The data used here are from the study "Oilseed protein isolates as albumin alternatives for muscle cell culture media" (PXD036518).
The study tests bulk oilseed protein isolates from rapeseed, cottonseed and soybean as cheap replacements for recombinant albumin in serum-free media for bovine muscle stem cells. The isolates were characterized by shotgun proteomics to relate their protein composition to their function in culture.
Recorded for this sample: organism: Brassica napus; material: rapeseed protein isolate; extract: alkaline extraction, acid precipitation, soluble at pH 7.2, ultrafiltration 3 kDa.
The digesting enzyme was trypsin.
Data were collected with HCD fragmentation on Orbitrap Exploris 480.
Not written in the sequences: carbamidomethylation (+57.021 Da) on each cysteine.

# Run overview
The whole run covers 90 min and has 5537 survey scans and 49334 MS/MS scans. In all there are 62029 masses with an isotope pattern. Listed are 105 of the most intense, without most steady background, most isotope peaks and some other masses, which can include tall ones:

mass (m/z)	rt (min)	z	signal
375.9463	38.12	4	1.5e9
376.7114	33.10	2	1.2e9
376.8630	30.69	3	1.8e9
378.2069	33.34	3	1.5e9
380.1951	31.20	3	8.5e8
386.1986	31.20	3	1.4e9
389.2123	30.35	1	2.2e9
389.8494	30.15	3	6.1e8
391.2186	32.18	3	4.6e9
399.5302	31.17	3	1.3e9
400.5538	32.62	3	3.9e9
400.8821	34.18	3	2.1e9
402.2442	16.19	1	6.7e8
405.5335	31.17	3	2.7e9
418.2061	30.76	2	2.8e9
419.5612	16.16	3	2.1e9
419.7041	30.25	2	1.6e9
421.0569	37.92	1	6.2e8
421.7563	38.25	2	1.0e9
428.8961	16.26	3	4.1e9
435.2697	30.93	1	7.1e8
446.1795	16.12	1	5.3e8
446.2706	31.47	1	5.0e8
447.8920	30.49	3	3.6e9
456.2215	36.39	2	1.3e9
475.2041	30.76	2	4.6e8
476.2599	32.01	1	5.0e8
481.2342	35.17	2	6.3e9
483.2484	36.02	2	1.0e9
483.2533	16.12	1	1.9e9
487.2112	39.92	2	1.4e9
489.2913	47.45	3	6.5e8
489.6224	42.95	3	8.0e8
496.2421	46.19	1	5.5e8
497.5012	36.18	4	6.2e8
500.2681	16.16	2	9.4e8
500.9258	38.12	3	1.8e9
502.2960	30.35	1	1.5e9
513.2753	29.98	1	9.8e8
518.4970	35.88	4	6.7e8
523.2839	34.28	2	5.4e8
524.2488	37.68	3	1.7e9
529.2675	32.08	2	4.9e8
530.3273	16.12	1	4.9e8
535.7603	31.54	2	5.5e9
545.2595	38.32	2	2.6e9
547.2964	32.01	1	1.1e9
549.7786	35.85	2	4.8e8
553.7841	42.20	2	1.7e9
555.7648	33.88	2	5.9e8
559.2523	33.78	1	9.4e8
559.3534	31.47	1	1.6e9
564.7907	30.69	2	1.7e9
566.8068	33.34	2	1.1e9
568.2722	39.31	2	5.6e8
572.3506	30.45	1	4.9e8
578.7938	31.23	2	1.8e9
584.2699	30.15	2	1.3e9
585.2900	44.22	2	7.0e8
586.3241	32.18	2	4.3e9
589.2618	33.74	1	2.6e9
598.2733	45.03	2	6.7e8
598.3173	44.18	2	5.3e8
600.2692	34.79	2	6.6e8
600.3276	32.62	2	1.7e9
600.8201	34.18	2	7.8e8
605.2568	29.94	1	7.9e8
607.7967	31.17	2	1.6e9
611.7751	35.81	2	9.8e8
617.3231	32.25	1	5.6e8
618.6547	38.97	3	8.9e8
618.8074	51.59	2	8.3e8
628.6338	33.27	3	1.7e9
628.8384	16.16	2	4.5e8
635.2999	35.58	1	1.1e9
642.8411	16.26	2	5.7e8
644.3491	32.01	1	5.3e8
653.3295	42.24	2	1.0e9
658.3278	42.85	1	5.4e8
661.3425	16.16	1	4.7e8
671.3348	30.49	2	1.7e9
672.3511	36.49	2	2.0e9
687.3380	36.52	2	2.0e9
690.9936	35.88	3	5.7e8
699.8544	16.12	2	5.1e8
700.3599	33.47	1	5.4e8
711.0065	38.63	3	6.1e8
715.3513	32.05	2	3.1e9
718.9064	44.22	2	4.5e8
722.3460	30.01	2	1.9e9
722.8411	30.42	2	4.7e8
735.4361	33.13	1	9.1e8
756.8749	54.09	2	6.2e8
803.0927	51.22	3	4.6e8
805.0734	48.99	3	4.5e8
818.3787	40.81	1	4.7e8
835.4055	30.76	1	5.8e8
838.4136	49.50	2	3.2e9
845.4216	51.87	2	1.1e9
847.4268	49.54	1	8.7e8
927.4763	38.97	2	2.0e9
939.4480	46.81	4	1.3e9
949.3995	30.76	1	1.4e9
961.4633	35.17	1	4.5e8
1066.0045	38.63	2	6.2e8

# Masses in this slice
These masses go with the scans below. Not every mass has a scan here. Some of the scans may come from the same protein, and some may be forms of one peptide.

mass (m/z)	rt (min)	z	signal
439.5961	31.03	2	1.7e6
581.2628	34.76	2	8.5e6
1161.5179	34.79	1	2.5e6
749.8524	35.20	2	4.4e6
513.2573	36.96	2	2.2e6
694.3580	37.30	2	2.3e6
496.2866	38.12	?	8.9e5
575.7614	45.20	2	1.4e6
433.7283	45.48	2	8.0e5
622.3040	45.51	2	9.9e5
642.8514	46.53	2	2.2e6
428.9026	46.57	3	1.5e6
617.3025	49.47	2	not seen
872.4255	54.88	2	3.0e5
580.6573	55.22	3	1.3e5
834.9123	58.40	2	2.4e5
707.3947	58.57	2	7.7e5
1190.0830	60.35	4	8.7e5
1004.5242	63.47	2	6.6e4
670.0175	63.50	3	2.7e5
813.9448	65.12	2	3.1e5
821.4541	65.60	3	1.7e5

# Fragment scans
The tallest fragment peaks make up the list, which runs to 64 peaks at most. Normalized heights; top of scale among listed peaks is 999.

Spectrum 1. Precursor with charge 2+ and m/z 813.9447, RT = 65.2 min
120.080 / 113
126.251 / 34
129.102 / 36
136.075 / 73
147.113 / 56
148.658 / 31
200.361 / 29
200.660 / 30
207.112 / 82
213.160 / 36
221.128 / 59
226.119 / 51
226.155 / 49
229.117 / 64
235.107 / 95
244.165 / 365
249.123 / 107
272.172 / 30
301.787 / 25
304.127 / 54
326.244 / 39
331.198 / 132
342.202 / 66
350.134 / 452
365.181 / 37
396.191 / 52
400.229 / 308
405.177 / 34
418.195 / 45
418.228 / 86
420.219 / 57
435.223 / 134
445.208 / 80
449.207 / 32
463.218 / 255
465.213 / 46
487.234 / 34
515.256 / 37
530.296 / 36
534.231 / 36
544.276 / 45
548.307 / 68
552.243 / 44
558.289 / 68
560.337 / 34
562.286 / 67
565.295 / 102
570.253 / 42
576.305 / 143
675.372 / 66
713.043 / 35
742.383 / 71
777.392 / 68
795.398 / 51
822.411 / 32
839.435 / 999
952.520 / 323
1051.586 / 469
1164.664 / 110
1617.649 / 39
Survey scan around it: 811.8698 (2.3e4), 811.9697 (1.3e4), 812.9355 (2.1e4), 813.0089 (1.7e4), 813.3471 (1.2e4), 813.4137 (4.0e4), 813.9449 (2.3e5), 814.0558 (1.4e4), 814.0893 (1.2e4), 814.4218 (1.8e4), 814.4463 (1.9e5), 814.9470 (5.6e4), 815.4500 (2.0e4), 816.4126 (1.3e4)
Best candidate: SFDLIVLPGGLN(+0.98)GAPR
How sure: very high
Fragment ions:
120.080  imm. F
207.112  a2
213.160  int. IV
226.119  int. GAP
229.117  int. DL
235.107  b2
272.172  y2
326.244  int. LIV
342.202  int. DLI
350.134  b3
400.229  y4
420.219  y9++
435.223  a4
445.208  b4-H2O
463.218  b4
515.256  y5
548.307  a5
558.289  b5-H2O
576.305  b5
675.372  b6
742.383  y8
822.411  y9-NH3
839.435  y9
952.520  y10
1051.586  y11
1164.664  y12

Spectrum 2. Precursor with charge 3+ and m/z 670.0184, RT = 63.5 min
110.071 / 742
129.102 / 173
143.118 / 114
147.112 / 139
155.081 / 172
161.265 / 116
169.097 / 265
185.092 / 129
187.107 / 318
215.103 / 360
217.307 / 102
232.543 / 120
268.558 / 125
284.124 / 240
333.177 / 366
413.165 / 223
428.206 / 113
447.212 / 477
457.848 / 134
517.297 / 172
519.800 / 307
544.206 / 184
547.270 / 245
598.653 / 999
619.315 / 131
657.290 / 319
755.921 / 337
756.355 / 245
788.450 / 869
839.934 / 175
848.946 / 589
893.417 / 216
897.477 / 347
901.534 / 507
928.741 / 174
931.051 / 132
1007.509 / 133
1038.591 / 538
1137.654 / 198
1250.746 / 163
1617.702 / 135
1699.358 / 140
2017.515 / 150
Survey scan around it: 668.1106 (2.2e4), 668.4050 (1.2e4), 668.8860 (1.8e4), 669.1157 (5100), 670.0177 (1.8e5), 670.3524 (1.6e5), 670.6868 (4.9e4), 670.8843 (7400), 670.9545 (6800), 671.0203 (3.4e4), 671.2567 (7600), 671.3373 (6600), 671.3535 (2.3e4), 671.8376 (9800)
Best candidate: VDPGEEMLVHISLAALGEK
How sure: very high
Fragment ions:
110.071  imm. H
129.102  y1-H2O
147.112  y1
155.081  int. PG
187.107  a2
215.103  b2
284.124  int. PGE
333.177  y3
413.165  int. PGEE
517.297  y5
519.800  y10++
544.206  int. PGEEM
598.653  y17+++
657.290  int. PGEEML
755.921  y14++
788.450  y8
839.934  y16-H2O++
848.946  y16++
897.477  y17++
901.534  y9
1038.591  y10
1137.654  y11
1250.746  y12

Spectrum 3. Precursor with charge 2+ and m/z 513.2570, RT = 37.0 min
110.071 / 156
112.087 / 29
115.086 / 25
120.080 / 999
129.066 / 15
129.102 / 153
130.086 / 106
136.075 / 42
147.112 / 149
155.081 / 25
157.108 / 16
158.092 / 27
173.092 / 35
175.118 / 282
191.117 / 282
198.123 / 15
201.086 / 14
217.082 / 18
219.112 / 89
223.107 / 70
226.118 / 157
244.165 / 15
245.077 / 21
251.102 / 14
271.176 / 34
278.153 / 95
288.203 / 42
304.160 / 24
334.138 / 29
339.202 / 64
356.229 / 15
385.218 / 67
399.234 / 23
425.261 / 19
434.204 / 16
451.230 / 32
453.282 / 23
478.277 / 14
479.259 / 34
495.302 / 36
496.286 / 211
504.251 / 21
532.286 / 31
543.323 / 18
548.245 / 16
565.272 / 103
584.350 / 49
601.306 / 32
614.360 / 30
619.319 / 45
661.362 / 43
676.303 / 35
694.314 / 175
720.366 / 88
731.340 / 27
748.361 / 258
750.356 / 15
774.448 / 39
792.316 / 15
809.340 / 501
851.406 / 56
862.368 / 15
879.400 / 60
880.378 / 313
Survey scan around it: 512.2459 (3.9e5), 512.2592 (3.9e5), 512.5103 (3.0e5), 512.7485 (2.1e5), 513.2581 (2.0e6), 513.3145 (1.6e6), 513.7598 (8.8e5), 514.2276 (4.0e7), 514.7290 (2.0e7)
Best candidate: RLDFSEMK
How sure: very high
Fragment ions:
112.087  imm. R-NH3
120.080  imm. F
129.102  y1-H2O
130.086  y1-NH3
147.112  y1
278.153  y2
385.218  b3
504.251  precursor-H2O++
532.286  b4
601.306  b5-H2O
619.319  b5
720.366  a6
731.340  b6-NH3
748.361  b6
851.406  a7
862.368  b7-NH3
879.400  b7
Apparently also in the isolation window: FADENFER (2+, m/z 514.23): y1 175.118, b2 219.112, y2 304.160, b3 334.138, y3 451.230, y4 565.272, y5 694.314, y6 809.340, y7 880.378

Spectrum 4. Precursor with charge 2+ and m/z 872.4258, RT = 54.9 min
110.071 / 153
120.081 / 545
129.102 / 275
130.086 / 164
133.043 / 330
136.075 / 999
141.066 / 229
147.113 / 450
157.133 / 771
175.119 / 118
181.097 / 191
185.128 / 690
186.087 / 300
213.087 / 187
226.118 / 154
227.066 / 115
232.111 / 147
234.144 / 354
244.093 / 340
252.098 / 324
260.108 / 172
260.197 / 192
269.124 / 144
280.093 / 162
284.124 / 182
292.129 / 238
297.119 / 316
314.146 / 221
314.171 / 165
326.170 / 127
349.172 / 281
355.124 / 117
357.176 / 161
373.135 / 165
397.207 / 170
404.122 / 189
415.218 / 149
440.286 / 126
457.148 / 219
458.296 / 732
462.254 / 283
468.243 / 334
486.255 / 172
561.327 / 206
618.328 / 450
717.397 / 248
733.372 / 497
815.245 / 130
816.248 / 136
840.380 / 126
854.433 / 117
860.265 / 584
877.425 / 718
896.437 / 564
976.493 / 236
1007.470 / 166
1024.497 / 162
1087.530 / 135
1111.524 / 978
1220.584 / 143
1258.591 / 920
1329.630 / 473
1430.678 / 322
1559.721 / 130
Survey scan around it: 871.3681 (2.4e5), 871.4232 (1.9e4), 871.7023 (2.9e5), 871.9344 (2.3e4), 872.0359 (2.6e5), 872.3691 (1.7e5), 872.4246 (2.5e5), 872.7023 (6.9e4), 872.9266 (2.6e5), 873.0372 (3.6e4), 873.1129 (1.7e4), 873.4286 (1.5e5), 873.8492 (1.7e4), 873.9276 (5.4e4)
Best candidate: ALETAFSQYGDVLDSK
How sure: very high
Fragment ions:
120.081  imm. F
129.102  y1-H2O
130.086  y1-NH3
136.075  imm. Y
147.113  y1
157.133  a2
185.128  b2
234.144  y2
292.129  int. QY
314.171  b3
349.172  y3
397.207  b4-H2O
415.218  b4
462.254  y4
468.243  b5-H2O
486.255  b5
561.327  y5
733.372  y7
896.437  y8
1007.470  y9-NH3
1024.497  y9
1111.524  y10
1258.591  y11
1329.630  y12
1430.678  y13
1559.721  y14

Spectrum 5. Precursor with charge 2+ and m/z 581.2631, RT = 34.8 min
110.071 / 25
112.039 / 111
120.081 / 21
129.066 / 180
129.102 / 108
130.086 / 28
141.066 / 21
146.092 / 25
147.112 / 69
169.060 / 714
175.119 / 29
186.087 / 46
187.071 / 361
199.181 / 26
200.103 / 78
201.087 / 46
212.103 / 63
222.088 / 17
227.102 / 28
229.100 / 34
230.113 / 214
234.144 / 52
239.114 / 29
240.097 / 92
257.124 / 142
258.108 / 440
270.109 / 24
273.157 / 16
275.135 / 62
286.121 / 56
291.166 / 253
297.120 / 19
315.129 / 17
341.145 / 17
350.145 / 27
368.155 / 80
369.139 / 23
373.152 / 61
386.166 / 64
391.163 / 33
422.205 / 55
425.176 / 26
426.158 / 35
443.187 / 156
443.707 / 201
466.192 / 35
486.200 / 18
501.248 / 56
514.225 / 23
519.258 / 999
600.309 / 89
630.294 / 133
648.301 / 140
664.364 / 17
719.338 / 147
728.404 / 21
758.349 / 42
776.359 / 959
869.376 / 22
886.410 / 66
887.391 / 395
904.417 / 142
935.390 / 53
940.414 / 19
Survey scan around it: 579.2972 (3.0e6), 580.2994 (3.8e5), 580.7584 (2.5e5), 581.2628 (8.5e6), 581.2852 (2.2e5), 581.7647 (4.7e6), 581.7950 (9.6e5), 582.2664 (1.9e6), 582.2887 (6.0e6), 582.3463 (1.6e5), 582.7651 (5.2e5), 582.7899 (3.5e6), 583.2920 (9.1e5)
Best candidate: (+42.01)-SGAQGAEPMGSK
How sure: very high
Fragment ions:
129.066  int. GA
129.102  y1-H2O
130.086  y1-NH3
147.112  y1
169.060  b2-H2O
186.087  int. QG
187.071  b2
200.103  int. AQ
201.087  int. AE
227.102  int. EP
229.100  int. PM
230.113  a3
234.144  y2
240.097  b3-H2O
257.124  int. GAQ
258.108  b3
273.157  y3-H2O
286.121  int. PMG
291.166  y3
368.155  b4-H2O
369.139  b4-NH3
373.152  int. PMGS
386.166  b4
422.205  y4
425.176  b5-H2O
426.158  b5-NH3
443.187  b5
443.707  y9-H2O++
501.248  y5-H2O
514.225  b6
519.258  y5
630.294  y6-H2O
648.301  y6
719.338  y7
758.349  y8-H2O
776.359  y8
886.410  y9-H2O
887.391  y9-NH3
904.417  y9

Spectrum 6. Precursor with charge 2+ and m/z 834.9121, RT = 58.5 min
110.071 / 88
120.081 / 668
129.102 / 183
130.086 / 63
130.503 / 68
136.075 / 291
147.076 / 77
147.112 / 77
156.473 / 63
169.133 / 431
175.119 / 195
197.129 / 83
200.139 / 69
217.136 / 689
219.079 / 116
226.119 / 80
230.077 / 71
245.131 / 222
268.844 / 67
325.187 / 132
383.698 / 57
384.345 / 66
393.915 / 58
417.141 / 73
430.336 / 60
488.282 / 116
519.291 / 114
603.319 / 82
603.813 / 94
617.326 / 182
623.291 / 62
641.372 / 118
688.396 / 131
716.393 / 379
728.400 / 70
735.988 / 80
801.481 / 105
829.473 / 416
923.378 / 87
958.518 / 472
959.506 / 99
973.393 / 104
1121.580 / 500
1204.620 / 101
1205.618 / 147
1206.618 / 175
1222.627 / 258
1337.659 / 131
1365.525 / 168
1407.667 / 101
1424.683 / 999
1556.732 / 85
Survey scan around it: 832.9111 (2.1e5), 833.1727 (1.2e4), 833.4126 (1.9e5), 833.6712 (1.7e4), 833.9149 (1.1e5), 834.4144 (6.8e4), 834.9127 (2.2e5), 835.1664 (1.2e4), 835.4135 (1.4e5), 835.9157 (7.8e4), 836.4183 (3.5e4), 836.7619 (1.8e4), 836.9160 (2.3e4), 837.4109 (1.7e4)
Best candidate: IMSDTYEIVEEAIR
How sure: very high
Fragment ions:
136.075  imm. Y
175.119  y1
217.136  a2
219.079  int. MS
245.131  b2
488.282  y4
617.326  y5
716.393  y6
829.473  y7
958.518  y8
1121.580  y9
1204.620  y10-H2O
1205.618  y10-H2O isotope
1206.618  y10-H2O 2nd isotope
1222.627  y10
1337.659  y11
1407.667  y12-NH3
1424.683  y12

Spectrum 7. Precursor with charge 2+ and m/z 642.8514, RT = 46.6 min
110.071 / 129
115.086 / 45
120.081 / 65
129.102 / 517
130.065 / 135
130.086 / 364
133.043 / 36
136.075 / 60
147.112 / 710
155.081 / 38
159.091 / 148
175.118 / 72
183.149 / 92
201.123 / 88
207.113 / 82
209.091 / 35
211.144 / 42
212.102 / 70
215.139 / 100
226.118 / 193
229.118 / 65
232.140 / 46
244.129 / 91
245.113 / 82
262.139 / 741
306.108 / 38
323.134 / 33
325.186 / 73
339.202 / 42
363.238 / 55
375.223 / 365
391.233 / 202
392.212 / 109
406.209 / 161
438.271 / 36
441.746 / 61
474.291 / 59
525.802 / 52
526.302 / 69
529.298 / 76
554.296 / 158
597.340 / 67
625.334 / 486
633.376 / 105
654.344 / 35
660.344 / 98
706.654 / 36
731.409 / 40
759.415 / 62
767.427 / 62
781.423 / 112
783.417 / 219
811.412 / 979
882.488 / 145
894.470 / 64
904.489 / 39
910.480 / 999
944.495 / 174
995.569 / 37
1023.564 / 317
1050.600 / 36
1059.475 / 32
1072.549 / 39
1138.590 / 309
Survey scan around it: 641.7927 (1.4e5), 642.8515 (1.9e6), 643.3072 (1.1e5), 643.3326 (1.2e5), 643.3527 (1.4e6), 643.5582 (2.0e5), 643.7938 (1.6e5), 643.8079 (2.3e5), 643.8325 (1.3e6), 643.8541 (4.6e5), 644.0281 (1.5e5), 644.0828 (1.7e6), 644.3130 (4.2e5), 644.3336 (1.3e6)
Best candidate: KAFTHPEVIDK
How sure: low
Lower-ranked matches: DLSRKFYLDK - very low
Fragment ions (top candidate):
110.071  imm. H
120.081  imm. F
129.102  y1-H2O
130.086  y1-NH3
147.112  y1
201.123  int. EV-CO
229.118  int. EV
244.129  y2-H2O
245.113  y2-NH3
262.139  y2
375.223  y3
406.209  b7++
474.291  y4
783.417  a7
811.412  b7
882.488  a8
910.480  b8
995.569  a9
1023.564  b9
1138.590  b10

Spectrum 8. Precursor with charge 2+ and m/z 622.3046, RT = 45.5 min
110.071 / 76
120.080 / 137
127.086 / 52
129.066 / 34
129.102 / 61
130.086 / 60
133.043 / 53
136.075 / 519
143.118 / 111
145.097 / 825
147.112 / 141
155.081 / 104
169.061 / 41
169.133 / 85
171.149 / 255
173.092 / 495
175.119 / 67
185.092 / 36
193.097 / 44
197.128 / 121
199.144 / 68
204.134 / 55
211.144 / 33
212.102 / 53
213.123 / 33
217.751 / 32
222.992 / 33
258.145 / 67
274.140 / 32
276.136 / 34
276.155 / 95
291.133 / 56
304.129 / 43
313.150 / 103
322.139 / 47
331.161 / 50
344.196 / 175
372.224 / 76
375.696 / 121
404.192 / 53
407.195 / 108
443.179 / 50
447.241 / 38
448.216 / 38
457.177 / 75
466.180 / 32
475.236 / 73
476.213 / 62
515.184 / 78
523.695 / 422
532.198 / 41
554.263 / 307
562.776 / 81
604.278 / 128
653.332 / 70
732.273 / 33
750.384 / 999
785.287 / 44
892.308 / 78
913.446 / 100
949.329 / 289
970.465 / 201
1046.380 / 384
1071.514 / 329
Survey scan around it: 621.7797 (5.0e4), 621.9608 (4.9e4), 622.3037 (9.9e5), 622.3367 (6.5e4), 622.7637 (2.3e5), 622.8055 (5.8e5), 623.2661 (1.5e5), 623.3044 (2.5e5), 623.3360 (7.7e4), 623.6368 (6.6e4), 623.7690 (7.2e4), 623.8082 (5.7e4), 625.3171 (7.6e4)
Best candidate: TATGYPVFMEK
How sure: very high
Fragment ions:
120.080  imm. F
129.102  y1-H2O
130.086  y1-NH3
136.075  imm. Y
145.097  a2
147.112  y1
155.081  b2-H2O
169.133  int. PV-CO
173.092  b2
197.128  int. PV
258.145  y2-H2O
274.140  b3
276.155  y2
304.129  int. TGY-H2O
313.150  b4-H2O
322.139  int. TGY
331.161  b4
344.196  int. PVF
375.696  y6++
407.195  y3
475.236  int. PVFM
476.213  b5-H2O
554.263  y4
562.776  y10-H2O++
604.278  int. PVFME
653.332  y5
750.384  y6
913.446  y7
970.465  y8
1071.514  y9

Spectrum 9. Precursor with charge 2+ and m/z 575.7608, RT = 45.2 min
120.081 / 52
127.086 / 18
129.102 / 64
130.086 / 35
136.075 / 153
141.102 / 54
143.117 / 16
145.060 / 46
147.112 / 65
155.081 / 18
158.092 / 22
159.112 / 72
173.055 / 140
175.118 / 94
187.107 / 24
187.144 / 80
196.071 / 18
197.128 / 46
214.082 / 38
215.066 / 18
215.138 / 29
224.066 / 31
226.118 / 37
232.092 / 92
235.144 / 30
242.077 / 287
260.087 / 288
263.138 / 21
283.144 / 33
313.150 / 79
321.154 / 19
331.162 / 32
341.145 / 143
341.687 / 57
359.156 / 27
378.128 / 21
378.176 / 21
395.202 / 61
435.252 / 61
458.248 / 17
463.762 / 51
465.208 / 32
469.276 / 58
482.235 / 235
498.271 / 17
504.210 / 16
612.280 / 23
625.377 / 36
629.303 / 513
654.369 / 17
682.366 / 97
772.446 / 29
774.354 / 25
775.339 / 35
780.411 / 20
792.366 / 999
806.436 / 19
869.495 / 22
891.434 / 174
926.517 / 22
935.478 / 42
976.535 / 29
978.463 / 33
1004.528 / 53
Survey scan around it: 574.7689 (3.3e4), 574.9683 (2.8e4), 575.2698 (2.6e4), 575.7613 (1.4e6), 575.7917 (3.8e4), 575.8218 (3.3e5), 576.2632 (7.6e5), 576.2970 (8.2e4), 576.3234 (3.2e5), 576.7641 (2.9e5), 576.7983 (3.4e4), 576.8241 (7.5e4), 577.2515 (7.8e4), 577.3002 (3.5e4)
Best candidate: DGSVYFSGYR
How sure: very high
Fragment ions:
120.081  imm. F
136.075  imm. Y
145.060  a2
158.092  y1-NH3
159.112  int. SV-CO
173.055  b2
175.118  y1
187.107  int. SV
232.092  a3
235.144  int. VY-CO
242.077  b3-H2O
260.087  b3
263.138  int. VY
321.154  y2-NH3
331.162  a4
341.145  b4-H2O
359.156  b4
378.176  y3-NH3
395.202  y3
465.208  y4-NH3
482.235  y4
504.210  b5-H2O
612.280  y5-NH3
629.303  y5
774.354  y6-H2O
775.339  y6-NH3
792.366  y6
891.434  y7
978.463  y8

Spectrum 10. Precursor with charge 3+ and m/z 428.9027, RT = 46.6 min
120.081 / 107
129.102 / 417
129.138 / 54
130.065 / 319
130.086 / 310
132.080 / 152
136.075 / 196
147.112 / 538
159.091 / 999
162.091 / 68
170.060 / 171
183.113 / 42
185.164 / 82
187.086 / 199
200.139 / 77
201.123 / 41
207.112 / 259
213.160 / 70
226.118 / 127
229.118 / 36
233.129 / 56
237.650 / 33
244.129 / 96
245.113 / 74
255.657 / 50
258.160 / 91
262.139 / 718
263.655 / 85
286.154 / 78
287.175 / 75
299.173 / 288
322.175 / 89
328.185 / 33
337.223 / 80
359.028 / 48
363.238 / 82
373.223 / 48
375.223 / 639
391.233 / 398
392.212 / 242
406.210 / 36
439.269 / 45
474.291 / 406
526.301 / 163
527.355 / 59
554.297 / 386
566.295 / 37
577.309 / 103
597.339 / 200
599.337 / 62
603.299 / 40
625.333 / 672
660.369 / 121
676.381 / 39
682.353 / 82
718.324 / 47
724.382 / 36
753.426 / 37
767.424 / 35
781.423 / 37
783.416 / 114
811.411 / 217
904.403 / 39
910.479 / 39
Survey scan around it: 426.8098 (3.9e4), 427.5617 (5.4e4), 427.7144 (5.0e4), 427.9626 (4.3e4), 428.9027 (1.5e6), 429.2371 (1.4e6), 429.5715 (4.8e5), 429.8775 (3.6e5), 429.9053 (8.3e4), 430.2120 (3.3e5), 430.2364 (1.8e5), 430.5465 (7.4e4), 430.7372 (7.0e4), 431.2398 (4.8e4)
Best candidate: KAFTHPEVIDK
How sure: very high
Fragment ions:
120.081  imm. F
129.102  y1-H2O
130.086  y1-NH3
147.112  y1
183.113  b2-NH3
200.139  b2
237.650  y4++
244.129  y2-H2O
245.113  y2-NH3
262.139  y2
328.185  int. VID
375.223  y3
406.210  b7++
474.291  y4
783.416  a7
811.411  b7
910.479  b8

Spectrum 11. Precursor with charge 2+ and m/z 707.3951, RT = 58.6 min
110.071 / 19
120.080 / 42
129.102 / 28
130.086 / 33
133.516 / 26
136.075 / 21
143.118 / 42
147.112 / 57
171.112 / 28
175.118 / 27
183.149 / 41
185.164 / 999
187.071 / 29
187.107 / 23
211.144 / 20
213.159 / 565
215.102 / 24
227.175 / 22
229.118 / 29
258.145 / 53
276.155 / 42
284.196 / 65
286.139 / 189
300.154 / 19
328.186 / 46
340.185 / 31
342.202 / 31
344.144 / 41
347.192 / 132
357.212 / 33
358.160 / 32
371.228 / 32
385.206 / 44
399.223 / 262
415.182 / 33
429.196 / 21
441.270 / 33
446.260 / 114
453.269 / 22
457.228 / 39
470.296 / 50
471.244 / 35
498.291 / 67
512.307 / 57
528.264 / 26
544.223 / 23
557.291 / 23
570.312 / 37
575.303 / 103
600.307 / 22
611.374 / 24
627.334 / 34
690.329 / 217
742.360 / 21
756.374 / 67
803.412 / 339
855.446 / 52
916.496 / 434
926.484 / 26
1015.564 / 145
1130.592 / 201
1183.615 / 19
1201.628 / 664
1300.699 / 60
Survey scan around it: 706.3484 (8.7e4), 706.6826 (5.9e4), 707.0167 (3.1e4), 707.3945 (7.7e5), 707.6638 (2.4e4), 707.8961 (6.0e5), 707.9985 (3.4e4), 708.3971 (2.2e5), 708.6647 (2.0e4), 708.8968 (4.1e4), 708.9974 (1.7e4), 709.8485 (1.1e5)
Best candidate: LVADVLLDEVAEK
How sure: very high
Fragment ions:
129.102  y1-H2O
130.086  y1-NH3
143.118  int. VA-CO
147.112  y1
171.112  int. VA
185.164  a2
187.071  int. AD
187.107  int. DV-CO
213.159  b2
215.102  int. DV
227.175  int. LL
229.118  int. LD
258.145  y2-H2O
276.155  y2
284.196  b3
286.139  int. VAD
300.154  int. EVA
328.186  int. DVL
342.202  int. LLD
344.144  int. DEV
347.192  y3
358.160  int. LDE
371.228  a4
385.206  int. VADV
399.223  b4
415.182  int. DEVA
429.196  int. EVAE
441.270  int. DVLL
446.260  y4
457.228  int. LDEV
470.296  a5
471.244  int. LLDE
498.291  b5
557.291  y5-H2O
575.303  y5
611.374  b6
690.329  y6
803.412  y7
916.496  y8
1015.564  y9
1130.592  y10
1183.615  y11-H2O
1201.628  y11
1300.699  y12

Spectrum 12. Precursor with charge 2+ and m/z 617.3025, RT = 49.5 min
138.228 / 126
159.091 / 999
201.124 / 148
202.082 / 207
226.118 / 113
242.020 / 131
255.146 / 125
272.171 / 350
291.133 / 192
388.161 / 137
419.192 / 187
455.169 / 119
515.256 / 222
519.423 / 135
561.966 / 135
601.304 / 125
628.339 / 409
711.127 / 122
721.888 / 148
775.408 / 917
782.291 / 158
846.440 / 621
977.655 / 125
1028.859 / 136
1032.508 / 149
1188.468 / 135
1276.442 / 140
Best candidate: SNWAFLNEPR
How sure: very high
Fragment ions:
159.091  imm. W
202.082  b2
255.146  y2-NH3
272.171  y2
388.161  b3
515.256  y4
628.339  y5
775.408  y6
846.440  y7

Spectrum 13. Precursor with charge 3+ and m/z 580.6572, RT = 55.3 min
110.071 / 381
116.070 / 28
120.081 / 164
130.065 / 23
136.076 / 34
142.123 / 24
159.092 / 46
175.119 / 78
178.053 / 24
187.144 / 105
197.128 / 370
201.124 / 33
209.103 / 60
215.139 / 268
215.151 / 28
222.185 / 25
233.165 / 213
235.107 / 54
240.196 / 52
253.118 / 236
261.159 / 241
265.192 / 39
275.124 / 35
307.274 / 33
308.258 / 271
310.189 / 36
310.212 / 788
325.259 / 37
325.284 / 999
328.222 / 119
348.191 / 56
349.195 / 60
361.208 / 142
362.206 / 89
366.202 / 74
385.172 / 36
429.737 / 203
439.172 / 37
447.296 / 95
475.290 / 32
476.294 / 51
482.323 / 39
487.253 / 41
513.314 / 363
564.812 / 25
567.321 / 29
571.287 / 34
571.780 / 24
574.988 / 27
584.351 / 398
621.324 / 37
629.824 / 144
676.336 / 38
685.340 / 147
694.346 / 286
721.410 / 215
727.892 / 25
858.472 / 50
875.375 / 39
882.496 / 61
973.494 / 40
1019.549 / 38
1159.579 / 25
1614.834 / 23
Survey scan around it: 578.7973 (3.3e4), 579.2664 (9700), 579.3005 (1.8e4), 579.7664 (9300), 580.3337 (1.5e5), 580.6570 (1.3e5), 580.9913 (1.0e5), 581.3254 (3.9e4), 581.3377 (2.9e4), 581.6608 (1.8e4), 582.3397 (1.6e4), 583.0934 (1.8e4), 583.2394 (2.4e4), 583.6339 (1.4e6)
Best candidate: unidentified

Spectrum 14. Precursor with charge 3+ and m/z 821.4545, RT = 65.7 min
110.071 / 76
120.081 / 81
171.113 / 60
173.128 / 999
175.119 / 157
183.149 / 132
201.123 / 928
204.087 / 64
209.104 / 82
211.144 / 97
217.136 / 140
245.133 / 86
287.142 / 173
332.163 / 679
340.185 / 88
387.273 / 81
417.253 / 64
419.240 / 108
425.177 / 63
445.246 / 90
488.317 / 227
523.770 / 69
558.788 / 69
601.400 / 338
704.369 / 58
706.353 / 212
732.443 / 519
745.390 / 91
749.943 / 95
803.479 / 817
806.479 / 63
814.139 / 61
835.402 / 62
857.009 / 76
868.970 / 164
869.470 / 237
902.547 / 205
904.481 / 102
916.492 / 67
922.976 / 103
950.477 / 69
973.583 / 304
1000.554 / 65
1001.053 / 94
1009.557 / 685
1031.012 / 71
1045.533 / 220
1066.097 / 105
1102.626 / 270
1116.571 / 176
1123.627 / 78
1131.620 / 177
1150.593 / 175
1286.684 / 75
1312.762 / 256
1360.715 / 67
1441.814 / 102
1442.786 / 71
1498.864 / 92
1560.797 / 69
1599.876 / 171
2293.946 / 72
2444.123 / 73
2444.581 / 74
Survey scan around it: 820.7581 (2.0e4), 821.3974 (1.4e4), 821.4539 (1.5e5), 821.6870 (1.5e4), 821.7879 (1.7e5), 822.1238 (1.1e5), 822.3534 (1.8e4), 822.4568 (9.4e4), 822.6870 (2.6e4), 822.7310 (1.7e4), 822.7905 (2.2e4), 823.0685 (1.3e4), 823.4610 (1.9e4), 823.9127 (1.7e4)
Best candidate: TVMIPIAHGTEPLEAVAMITVLR
How sure: very high
Fragment ions:
110.071  imm. H
171.113  int. AV
173.128  a2
175.119  y1
183.149  int. IP-CO
201.123  b2
209.104  int. AH
211.144  int. IP
217.136  int. MI-CO
245.133  int. MI
332.163  b3
340.185  int. EPL
387.273  y3
417.253  a4
419.240  int. PIAH
425.177  int. HGTE
445.246  b4
488.317  y4
601.400  y5
732.443  y6
745.390  b14++
803.479  y7
868.970  y16++
869.470  y16++ isotope
902.547  y8
904.481  y17++
973.583  y9
1000.554  y19-H2O++
1001.053  y19-NH3++
1009.557  y19++
1066.097  y20++
1102.626  y10
1131.620  y21++
1150.593  b11
1312.762  y12
1360.715  b13
1441.814  y13
1560.797  b15
1599.876  y15

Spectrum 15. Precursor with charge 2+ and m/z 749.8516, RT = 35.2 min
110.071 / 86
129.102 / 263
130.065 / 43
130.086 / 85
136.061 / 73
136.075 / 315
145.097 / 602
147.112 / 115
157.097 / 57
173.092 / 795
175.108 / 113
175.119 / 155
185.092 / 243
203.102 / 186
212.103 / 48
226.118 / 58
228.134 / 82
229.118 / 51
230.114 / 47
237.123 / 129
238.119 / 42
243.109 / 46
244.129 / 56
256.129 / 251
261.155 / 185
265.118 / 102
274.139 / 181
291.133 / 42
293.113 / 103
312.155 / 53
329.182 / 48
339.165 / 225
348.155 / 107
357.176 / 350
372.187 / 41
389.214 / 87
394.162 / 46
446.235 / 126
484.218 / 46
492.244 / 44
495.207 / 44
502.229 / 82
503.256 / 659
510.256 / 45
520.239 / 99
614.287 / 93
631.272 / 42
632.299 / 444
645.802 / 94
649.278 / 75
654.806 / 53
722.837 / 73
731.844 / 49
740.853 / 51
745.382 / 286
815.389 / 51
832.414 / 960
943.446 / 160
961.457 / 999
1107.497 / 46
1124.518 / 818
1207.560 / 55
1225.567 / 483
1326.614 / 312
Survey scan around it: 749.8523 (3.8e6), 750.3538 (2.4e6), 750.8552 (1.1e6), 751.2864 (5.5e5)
Best candidate: no peptide assigned

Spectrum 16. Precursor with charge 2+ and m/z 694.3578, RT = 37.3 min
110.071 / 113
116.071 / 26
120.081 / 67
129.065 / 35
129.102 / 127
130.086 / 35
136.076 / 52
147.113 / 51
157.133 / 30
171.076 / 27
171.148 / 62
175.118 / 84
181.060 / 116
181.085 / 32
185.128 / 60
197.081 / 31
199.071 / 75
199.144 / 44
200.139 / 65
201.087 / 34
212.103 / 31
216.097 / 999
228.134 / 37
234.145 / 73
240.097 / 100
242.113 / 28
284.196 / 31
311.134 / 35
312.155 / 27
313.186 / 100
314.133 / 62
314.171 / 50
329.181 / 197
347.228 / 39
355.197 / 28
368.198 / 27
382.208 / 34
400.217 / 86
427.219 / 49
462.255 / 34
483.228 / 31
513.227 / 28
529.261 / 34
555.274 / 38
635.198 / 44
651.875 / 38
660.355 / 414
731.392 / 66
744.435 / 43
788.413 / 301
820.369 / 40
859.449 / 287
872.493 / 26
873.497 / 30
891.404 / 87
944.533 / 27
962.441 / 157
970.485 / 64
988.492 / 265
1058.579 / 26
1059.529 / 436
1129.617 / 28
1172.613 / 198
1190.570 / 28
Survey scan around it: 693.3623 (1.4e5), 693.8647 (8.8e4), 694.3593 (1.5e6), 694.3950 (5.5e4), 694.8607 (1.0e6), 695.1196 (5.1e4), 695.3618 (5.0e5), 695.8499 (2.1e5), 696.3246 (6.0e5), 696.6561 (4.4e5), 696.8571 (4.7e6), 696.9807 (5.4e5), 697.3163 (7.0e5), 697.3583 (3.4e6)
Best candidate: SQIAEAGAPTDISK
How sure: very high
Fragment ions:
129.065  int. AG
129.102  y1-H2O
130.086  y1-NH3
147.113  y1
157.133  int. IA-CO
185.128  int. IA
199.071  b2-NH3
201.087  int. AE
216.097  b2
234.145  y2
312.155  b3-NH3
313.186  int. QIA
314.133  int. PTD
314.171  int. IAE
329.181  b3
347.228  y3
382.208  b4-H2O
400.217  b4
427.219  int. PTDI
462.255  y4
529.261  b5
660.355  y6
731.392  y7
788.413  y8
859.449  y9
970.485  y10-H2O
988.492  y10
1059.529  y11
1172.613  y12

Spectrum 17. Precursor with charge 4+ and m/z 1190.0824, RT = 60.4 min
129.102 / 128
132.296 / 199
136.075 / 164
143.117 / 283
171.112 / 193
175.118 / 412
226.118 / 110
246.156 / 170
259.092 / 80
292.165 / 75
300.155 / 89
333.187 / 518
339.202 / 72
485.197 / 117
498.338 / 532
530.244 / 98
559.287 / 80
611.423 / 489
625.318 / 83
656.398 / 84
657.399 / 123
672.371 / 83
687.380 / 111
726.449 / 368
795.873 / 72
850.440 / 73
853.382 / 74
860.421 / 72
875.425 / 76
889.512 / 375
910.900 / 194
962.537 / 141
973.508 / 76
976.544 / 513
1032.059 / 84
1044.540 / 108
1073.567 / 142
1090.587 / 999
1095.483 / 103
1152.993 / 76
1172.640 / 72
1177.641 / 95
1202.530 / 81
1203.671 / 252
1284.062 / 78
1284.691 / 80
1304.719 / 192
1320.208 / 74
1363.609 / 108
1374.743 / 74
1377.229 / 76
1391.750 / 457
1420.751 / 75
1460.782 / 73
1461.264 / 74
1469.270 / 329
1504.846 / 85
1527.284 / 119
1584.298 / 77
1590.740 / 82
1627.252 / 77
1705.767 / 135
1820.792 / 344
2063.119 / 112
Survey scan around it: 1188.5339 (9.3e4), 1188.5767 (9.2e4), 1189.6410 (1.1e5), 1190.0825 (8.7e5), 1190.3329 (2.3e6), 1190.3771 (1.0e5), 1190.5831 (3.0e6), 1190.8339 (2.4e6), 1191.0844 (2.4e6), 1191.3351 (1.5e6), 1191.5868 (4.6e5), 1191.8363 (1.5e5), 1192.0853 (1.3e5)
Best candidate: FQIVNDTNKDFVVEALRSIAEILTYGDQHDPSFFEFFM(+15.99)EK via the M+1 peak
How sure: very low
Lower-ranked matches: VTYFYKPNIDAHYHGEEYPMNPFRVDITHNLIVHYGLHR via the M+1 peak - very low
Fragment ions (top candidate):
129.102  y1-H2O
136.075  imm. Y
1284.062  y21++
1460.782  b26-NH3++
1469.270  b26++

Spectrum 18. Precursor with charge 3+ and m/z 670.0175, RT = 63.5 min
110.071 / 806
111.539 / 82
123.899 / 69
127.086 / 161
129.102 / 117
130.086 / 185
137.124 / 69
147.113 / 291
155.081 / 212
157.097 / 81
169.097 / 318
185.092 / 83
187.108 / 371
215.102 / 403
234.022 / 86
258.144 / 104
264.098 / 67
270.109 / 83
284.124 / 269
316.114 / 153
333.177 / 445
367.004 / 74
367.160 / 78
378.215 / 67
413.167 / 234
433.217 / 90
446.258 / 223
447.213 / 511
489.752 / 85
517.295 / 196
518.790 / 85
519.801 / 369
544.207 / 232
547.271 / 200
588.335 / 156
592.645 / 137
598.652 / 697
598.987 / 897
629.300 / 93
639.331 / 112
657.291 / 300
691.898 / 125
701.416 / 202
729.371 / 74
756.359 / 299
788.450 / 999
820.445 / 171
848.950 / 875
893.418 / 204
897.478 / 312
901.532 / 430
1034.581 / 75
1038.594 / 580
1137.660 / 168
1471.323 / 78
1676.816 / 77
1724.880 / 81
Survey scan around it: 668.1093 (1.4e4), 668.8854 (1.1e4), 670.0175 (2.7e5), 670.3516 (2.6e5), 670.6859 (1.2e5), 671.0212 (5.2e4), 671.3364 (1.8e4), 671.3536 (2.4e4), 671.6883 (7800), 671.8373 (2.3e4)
Same precursor as scan 2 and at about the same time. The peaks in common include scan 2's y8, y9, y10, y10++, y11, y16++, y17++ and y17+++.
Best candidate: VDPGEEMLVHISLAALGEK
How sure: very high
Fragment ions:
110.071  imm. H
127.086  int. PG-CO
129.102  y1-H2O
130.086  y1-NH3
147.113  y1
155.081  int. PG
187.108  a2
215.102  b2
258.144  y2-H2O
270.109  int. DPG
284.124  int. PGE
316.114  int. GEE
333.177  y3
413.167  int. PGEE
446.258  y4
517.295  y5
519.801  y10++
544.207  int. PGEEM
588.335  y6
598.652  y17+++
598.987  y17+++ isotope
657.291  int. PGEEML
701.416  y7
788.450  y8
820.445  y15++
848.950  y16++
897.478  y17++
901.532  y9
1038.594  y10
1137.660  y11

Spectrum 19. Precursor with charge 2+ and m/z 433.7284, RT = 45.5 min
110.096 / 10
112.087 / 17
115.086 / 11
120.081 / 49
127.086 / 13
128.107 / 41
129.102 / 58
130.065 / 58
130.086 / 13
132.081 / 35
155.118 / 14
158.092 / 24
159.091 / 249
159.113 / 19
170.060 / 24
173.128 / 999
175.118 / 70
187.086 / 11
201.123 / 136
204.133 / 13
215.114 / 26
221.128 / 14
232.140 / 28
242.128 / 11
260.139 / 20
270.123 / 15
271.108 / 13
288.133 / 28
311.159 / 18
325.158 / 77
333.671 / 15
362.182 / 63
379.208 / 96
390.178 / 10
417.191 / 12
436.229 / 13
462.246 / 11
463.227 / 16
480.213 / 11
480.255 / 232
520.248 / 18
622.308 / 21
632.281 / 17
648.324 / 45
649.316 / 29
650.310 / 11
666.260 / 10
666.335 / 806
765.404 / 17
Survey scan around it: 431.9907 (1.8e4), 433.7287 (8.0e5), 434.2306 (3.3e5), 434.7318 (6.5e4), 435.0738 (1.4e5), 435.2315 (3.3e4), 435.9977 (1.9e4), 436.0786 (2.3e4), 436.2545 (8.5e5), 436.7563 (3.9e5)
Best candidate: TVWTFGR
How sure: very high
Fragment ions:
112.087  imm. R-NH3
120.081  imm. F
158.092  y1-NH3
159.091  imm. W
173.128  a2
175.118  y1
201.123  b2
215.114  y2-NH3
232.140  y2
260.139  int. WT-CO
270.123  int. WT-H2O
288.133  int. WT
325.158  y5-NH3++
333.671  y5++
362.182  y3-NH3
379.208  y3
462.246  y4-H2O
463.227  y4-NH3
480.255  y4
648.324  y5-H2O
666.335  y5
765.404  y6

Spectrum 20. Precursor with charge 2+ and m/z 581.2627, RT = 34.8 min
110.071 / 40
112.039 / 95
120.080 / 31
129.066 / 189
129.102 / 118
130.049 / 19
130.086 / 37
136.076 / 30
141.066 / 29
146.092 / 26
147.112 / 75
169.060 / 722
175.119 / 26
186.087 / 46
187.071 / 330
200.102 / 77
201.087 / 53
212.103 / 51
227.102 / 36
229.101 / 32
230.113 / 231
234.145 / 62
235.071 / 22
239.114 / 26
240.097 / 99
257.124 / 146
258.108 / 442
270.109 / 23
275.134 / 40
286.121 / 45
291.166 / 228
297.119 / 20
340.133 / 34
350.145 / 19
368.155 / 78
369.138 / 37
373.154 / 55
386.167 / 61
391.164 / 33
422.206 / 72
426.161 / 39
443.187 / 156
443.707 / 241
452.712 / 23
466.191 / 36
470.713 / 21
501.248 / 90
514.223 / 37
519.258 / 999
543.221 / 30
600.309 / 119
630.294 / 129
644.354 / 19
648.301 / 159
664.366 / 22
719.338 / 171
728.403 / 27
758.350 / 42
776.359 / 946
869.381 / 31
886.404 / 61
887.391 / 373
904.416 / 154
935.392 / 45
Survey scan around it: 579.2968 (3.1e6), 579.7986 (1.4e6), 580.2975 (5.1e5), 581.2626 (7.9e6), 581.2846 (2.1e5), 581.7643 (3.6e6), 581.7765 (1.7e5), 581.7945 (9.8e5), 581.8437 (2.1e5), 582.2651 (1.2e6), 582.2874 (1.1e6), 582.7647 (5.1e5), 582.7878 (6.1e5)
Same precursor as scan 5 and at about the same time. Recurring here: scan 5's y2, y3, y4, y5, y6, y7, y8 and y9.
Best candidate: (+42.01)-SGAQGAEPMGSK
How sure: very high
Fragment ions:
129.066  int. GA
129.102  y1-H2O
130.049  b1
130.086  y1-NH3
147.112  y1
169.060  b2-H2O
186.087  int. QG
187.071  b2
200.102  int. AQ
201.087  int. AE
227.102  int. EP
229.101  int. PM
230.113  a3
234.145  y2
240.097  b3-H2O
257.124  int. GAQ
258.108  b3
286.121  int. PMG
291.166  y3
368.155  b4-H2O
369.138  b4-NH3
373.154  int. PMGS
386.167  b4
422.206  y4
426.161  b5-NH3
443.187  b5
443.707  y9-H2O++
452.712  y9++
501.248  y5-H2O
514.223  b6
519.258  y5
630.294  y6-H2O
648.301  y6
719.338  y7
758.350  y8-H2O
776.359  y8
886.404  y9-H2O
887.391  y9-NH3
904.416  y9

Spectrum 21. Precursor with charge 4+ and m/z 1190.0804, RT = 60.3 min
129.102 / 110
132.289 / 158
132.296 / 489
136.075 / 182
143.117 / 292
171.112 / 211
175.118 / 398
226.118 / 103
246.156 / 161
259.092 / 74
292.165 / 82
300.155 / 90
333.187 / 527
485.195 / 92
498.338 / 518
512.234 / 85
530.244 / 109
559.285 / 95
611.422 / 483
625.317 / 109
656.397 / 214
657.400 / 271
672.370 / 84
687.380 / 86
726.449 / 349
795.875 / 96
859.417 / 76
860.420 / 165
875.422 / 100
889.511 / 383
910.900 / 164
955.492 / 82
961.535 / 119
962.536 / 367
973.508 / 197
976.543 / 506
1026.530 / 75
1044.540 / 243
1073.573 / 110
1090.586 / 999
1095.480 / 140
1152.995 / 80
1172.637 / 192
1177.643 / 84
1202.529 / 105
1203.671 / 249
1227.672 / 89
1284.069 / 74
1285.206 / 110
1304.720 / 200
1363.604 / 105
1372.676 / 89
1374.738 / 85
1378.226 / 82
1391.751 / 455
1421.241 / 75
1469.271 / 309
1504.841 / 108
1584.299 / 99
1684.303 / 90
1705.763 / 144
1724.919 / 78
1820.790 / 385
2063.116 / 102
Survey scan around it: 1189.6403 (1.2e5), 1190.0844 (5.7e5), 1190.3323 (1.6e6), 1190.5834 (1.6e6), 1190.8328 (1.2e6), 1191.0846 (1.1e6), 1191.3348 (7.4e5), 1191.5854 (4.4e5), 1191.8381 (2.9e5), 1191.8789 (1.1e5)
Best candidate: FQIVNDTNKDFVVEALRSIAEILTYGDQHDPSFFEFFM(+15.99)EK via the M+1 peak
How sure: very low
Fragment ions:
129.102  y1-H2O
136.075  imm. Y
1284.069  y21++
1469.271  b26++

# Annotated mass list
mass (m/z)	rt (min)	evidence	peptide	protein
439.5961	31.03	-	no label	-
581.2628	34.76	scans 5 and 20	(+42.01)-SGAQGAEPMGSK	Seed maturation protein PM41 (A0ABQ8CW01)
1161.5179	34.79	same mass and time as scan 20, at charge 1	(+42.01)-SGAQGAEPMGSK	Seed maturation protein PM41 (A0ABQ8CW01)
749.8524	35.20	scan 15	no label	-
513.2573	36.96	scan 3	RLDFSEMK	Lactoylglutathione lyase (A0A816S8G0)
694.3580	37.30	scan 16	SQIAEAGAPTDISK	BnaC05g00270D protein (A0A078FS95)
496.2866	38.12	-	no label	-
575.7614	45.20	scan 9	DGSVYFSGYR	C2H2-type domain-containing protein (A0ABQ8BT60)
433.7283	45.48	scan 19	TVWTFGR	Lactoylglutathione lyase (A0A816S8G0)
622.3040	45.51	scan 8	TATGYPVFMEK	DJ-1/PfpI domain-containing protein (A0ABQ7ZKS4)
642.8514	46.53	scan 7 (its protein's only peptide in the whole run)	KAFTHPEVIDK (uncertain)	BTB domain-containing protein (A0ABQ8CB67), if the peptide is right (rests on one peptide)
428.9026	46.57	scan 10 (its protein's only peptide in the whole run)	KAFTHPEVIDK	BTB domain-containing protein (A0ABQ8CB67) (rests on one peptide)
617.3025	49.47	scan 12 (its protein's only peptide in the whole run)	SNWAFLNEPR	BnaC05g15160D protein (A0A078HP57) (rests on one peptide)
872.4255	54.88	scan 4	ALETAFSQYGDVLDSK	RRM domain-containing protein (A0ABQ7YCE9)
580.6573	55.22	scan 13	no label	-
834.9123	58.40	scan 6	IMSDTYEIVEEAIR	BnaC05g00270D protein (A0A078FS95)
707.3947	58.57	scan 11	LVADVLLDEVAEK	DJ-1/PfpI domain-containing protein (A0ABQ7ZKS4)
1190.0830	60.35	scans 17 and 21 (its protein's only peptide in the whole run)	FQIVNDTNKDFVVEALRSIAEILTYGDQHDPSFFEFFM(+15.99)EK via the M+1 peak (only a guess)	60S ribosomal protein L14 (A0ABQ7YIA5), if the peptide is right (rests on one peptide)
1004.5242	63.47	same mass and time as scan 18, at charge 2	VDPGEEMLVHISLAALGEK	C2H2-type domain-containing protein (A0ABQ8BT60)
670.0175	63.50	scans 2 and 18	VDPGEEMLVHISLAALGEK	C2H2-type domain-containing protein (A0ABQ8BT60)
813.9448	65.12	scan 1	SFDLIVLPGGLN(+0.98)GAPR	DJ-1/PfpI domain-containing protein (A0ABQ7ZKS4)
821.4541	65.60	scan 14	TVMIPIAHGTEPLEAVAMITVLR	DJ-1/PfpI domain-containing protein (A0ABQ7ZKS4)

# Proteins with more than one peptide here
- Scans 1, 8, 11 and 14: 4 peptides of DJ-1/PfpI domain-containing protein (HID58_068167, A0ABQ7ZKS4). These scans cover residues 7-29, 139-149 and 275-303 of its 407 residues.
- Scans 2, 9 and 18: 2 peptides of C2H2-type domain-containing protein (HID58_039819, A0ABQ8BT60). These scans cover residues 66-84 and 134-143 of its 311 residues.
- Scans 3 and 19: 2 peptides of Lactoylglutathione lyase (DARMORV10_A06P05180.1, A0A816S8G0). These scans cover residues 108-115 and 137-143 of its 265 residues.
- Scans 6 and 16: 2 peptides of BnaC05g00270D protein (BnaC05g00270D, A0A078FS95). These scans cover residues 107-134 of its 295 residues.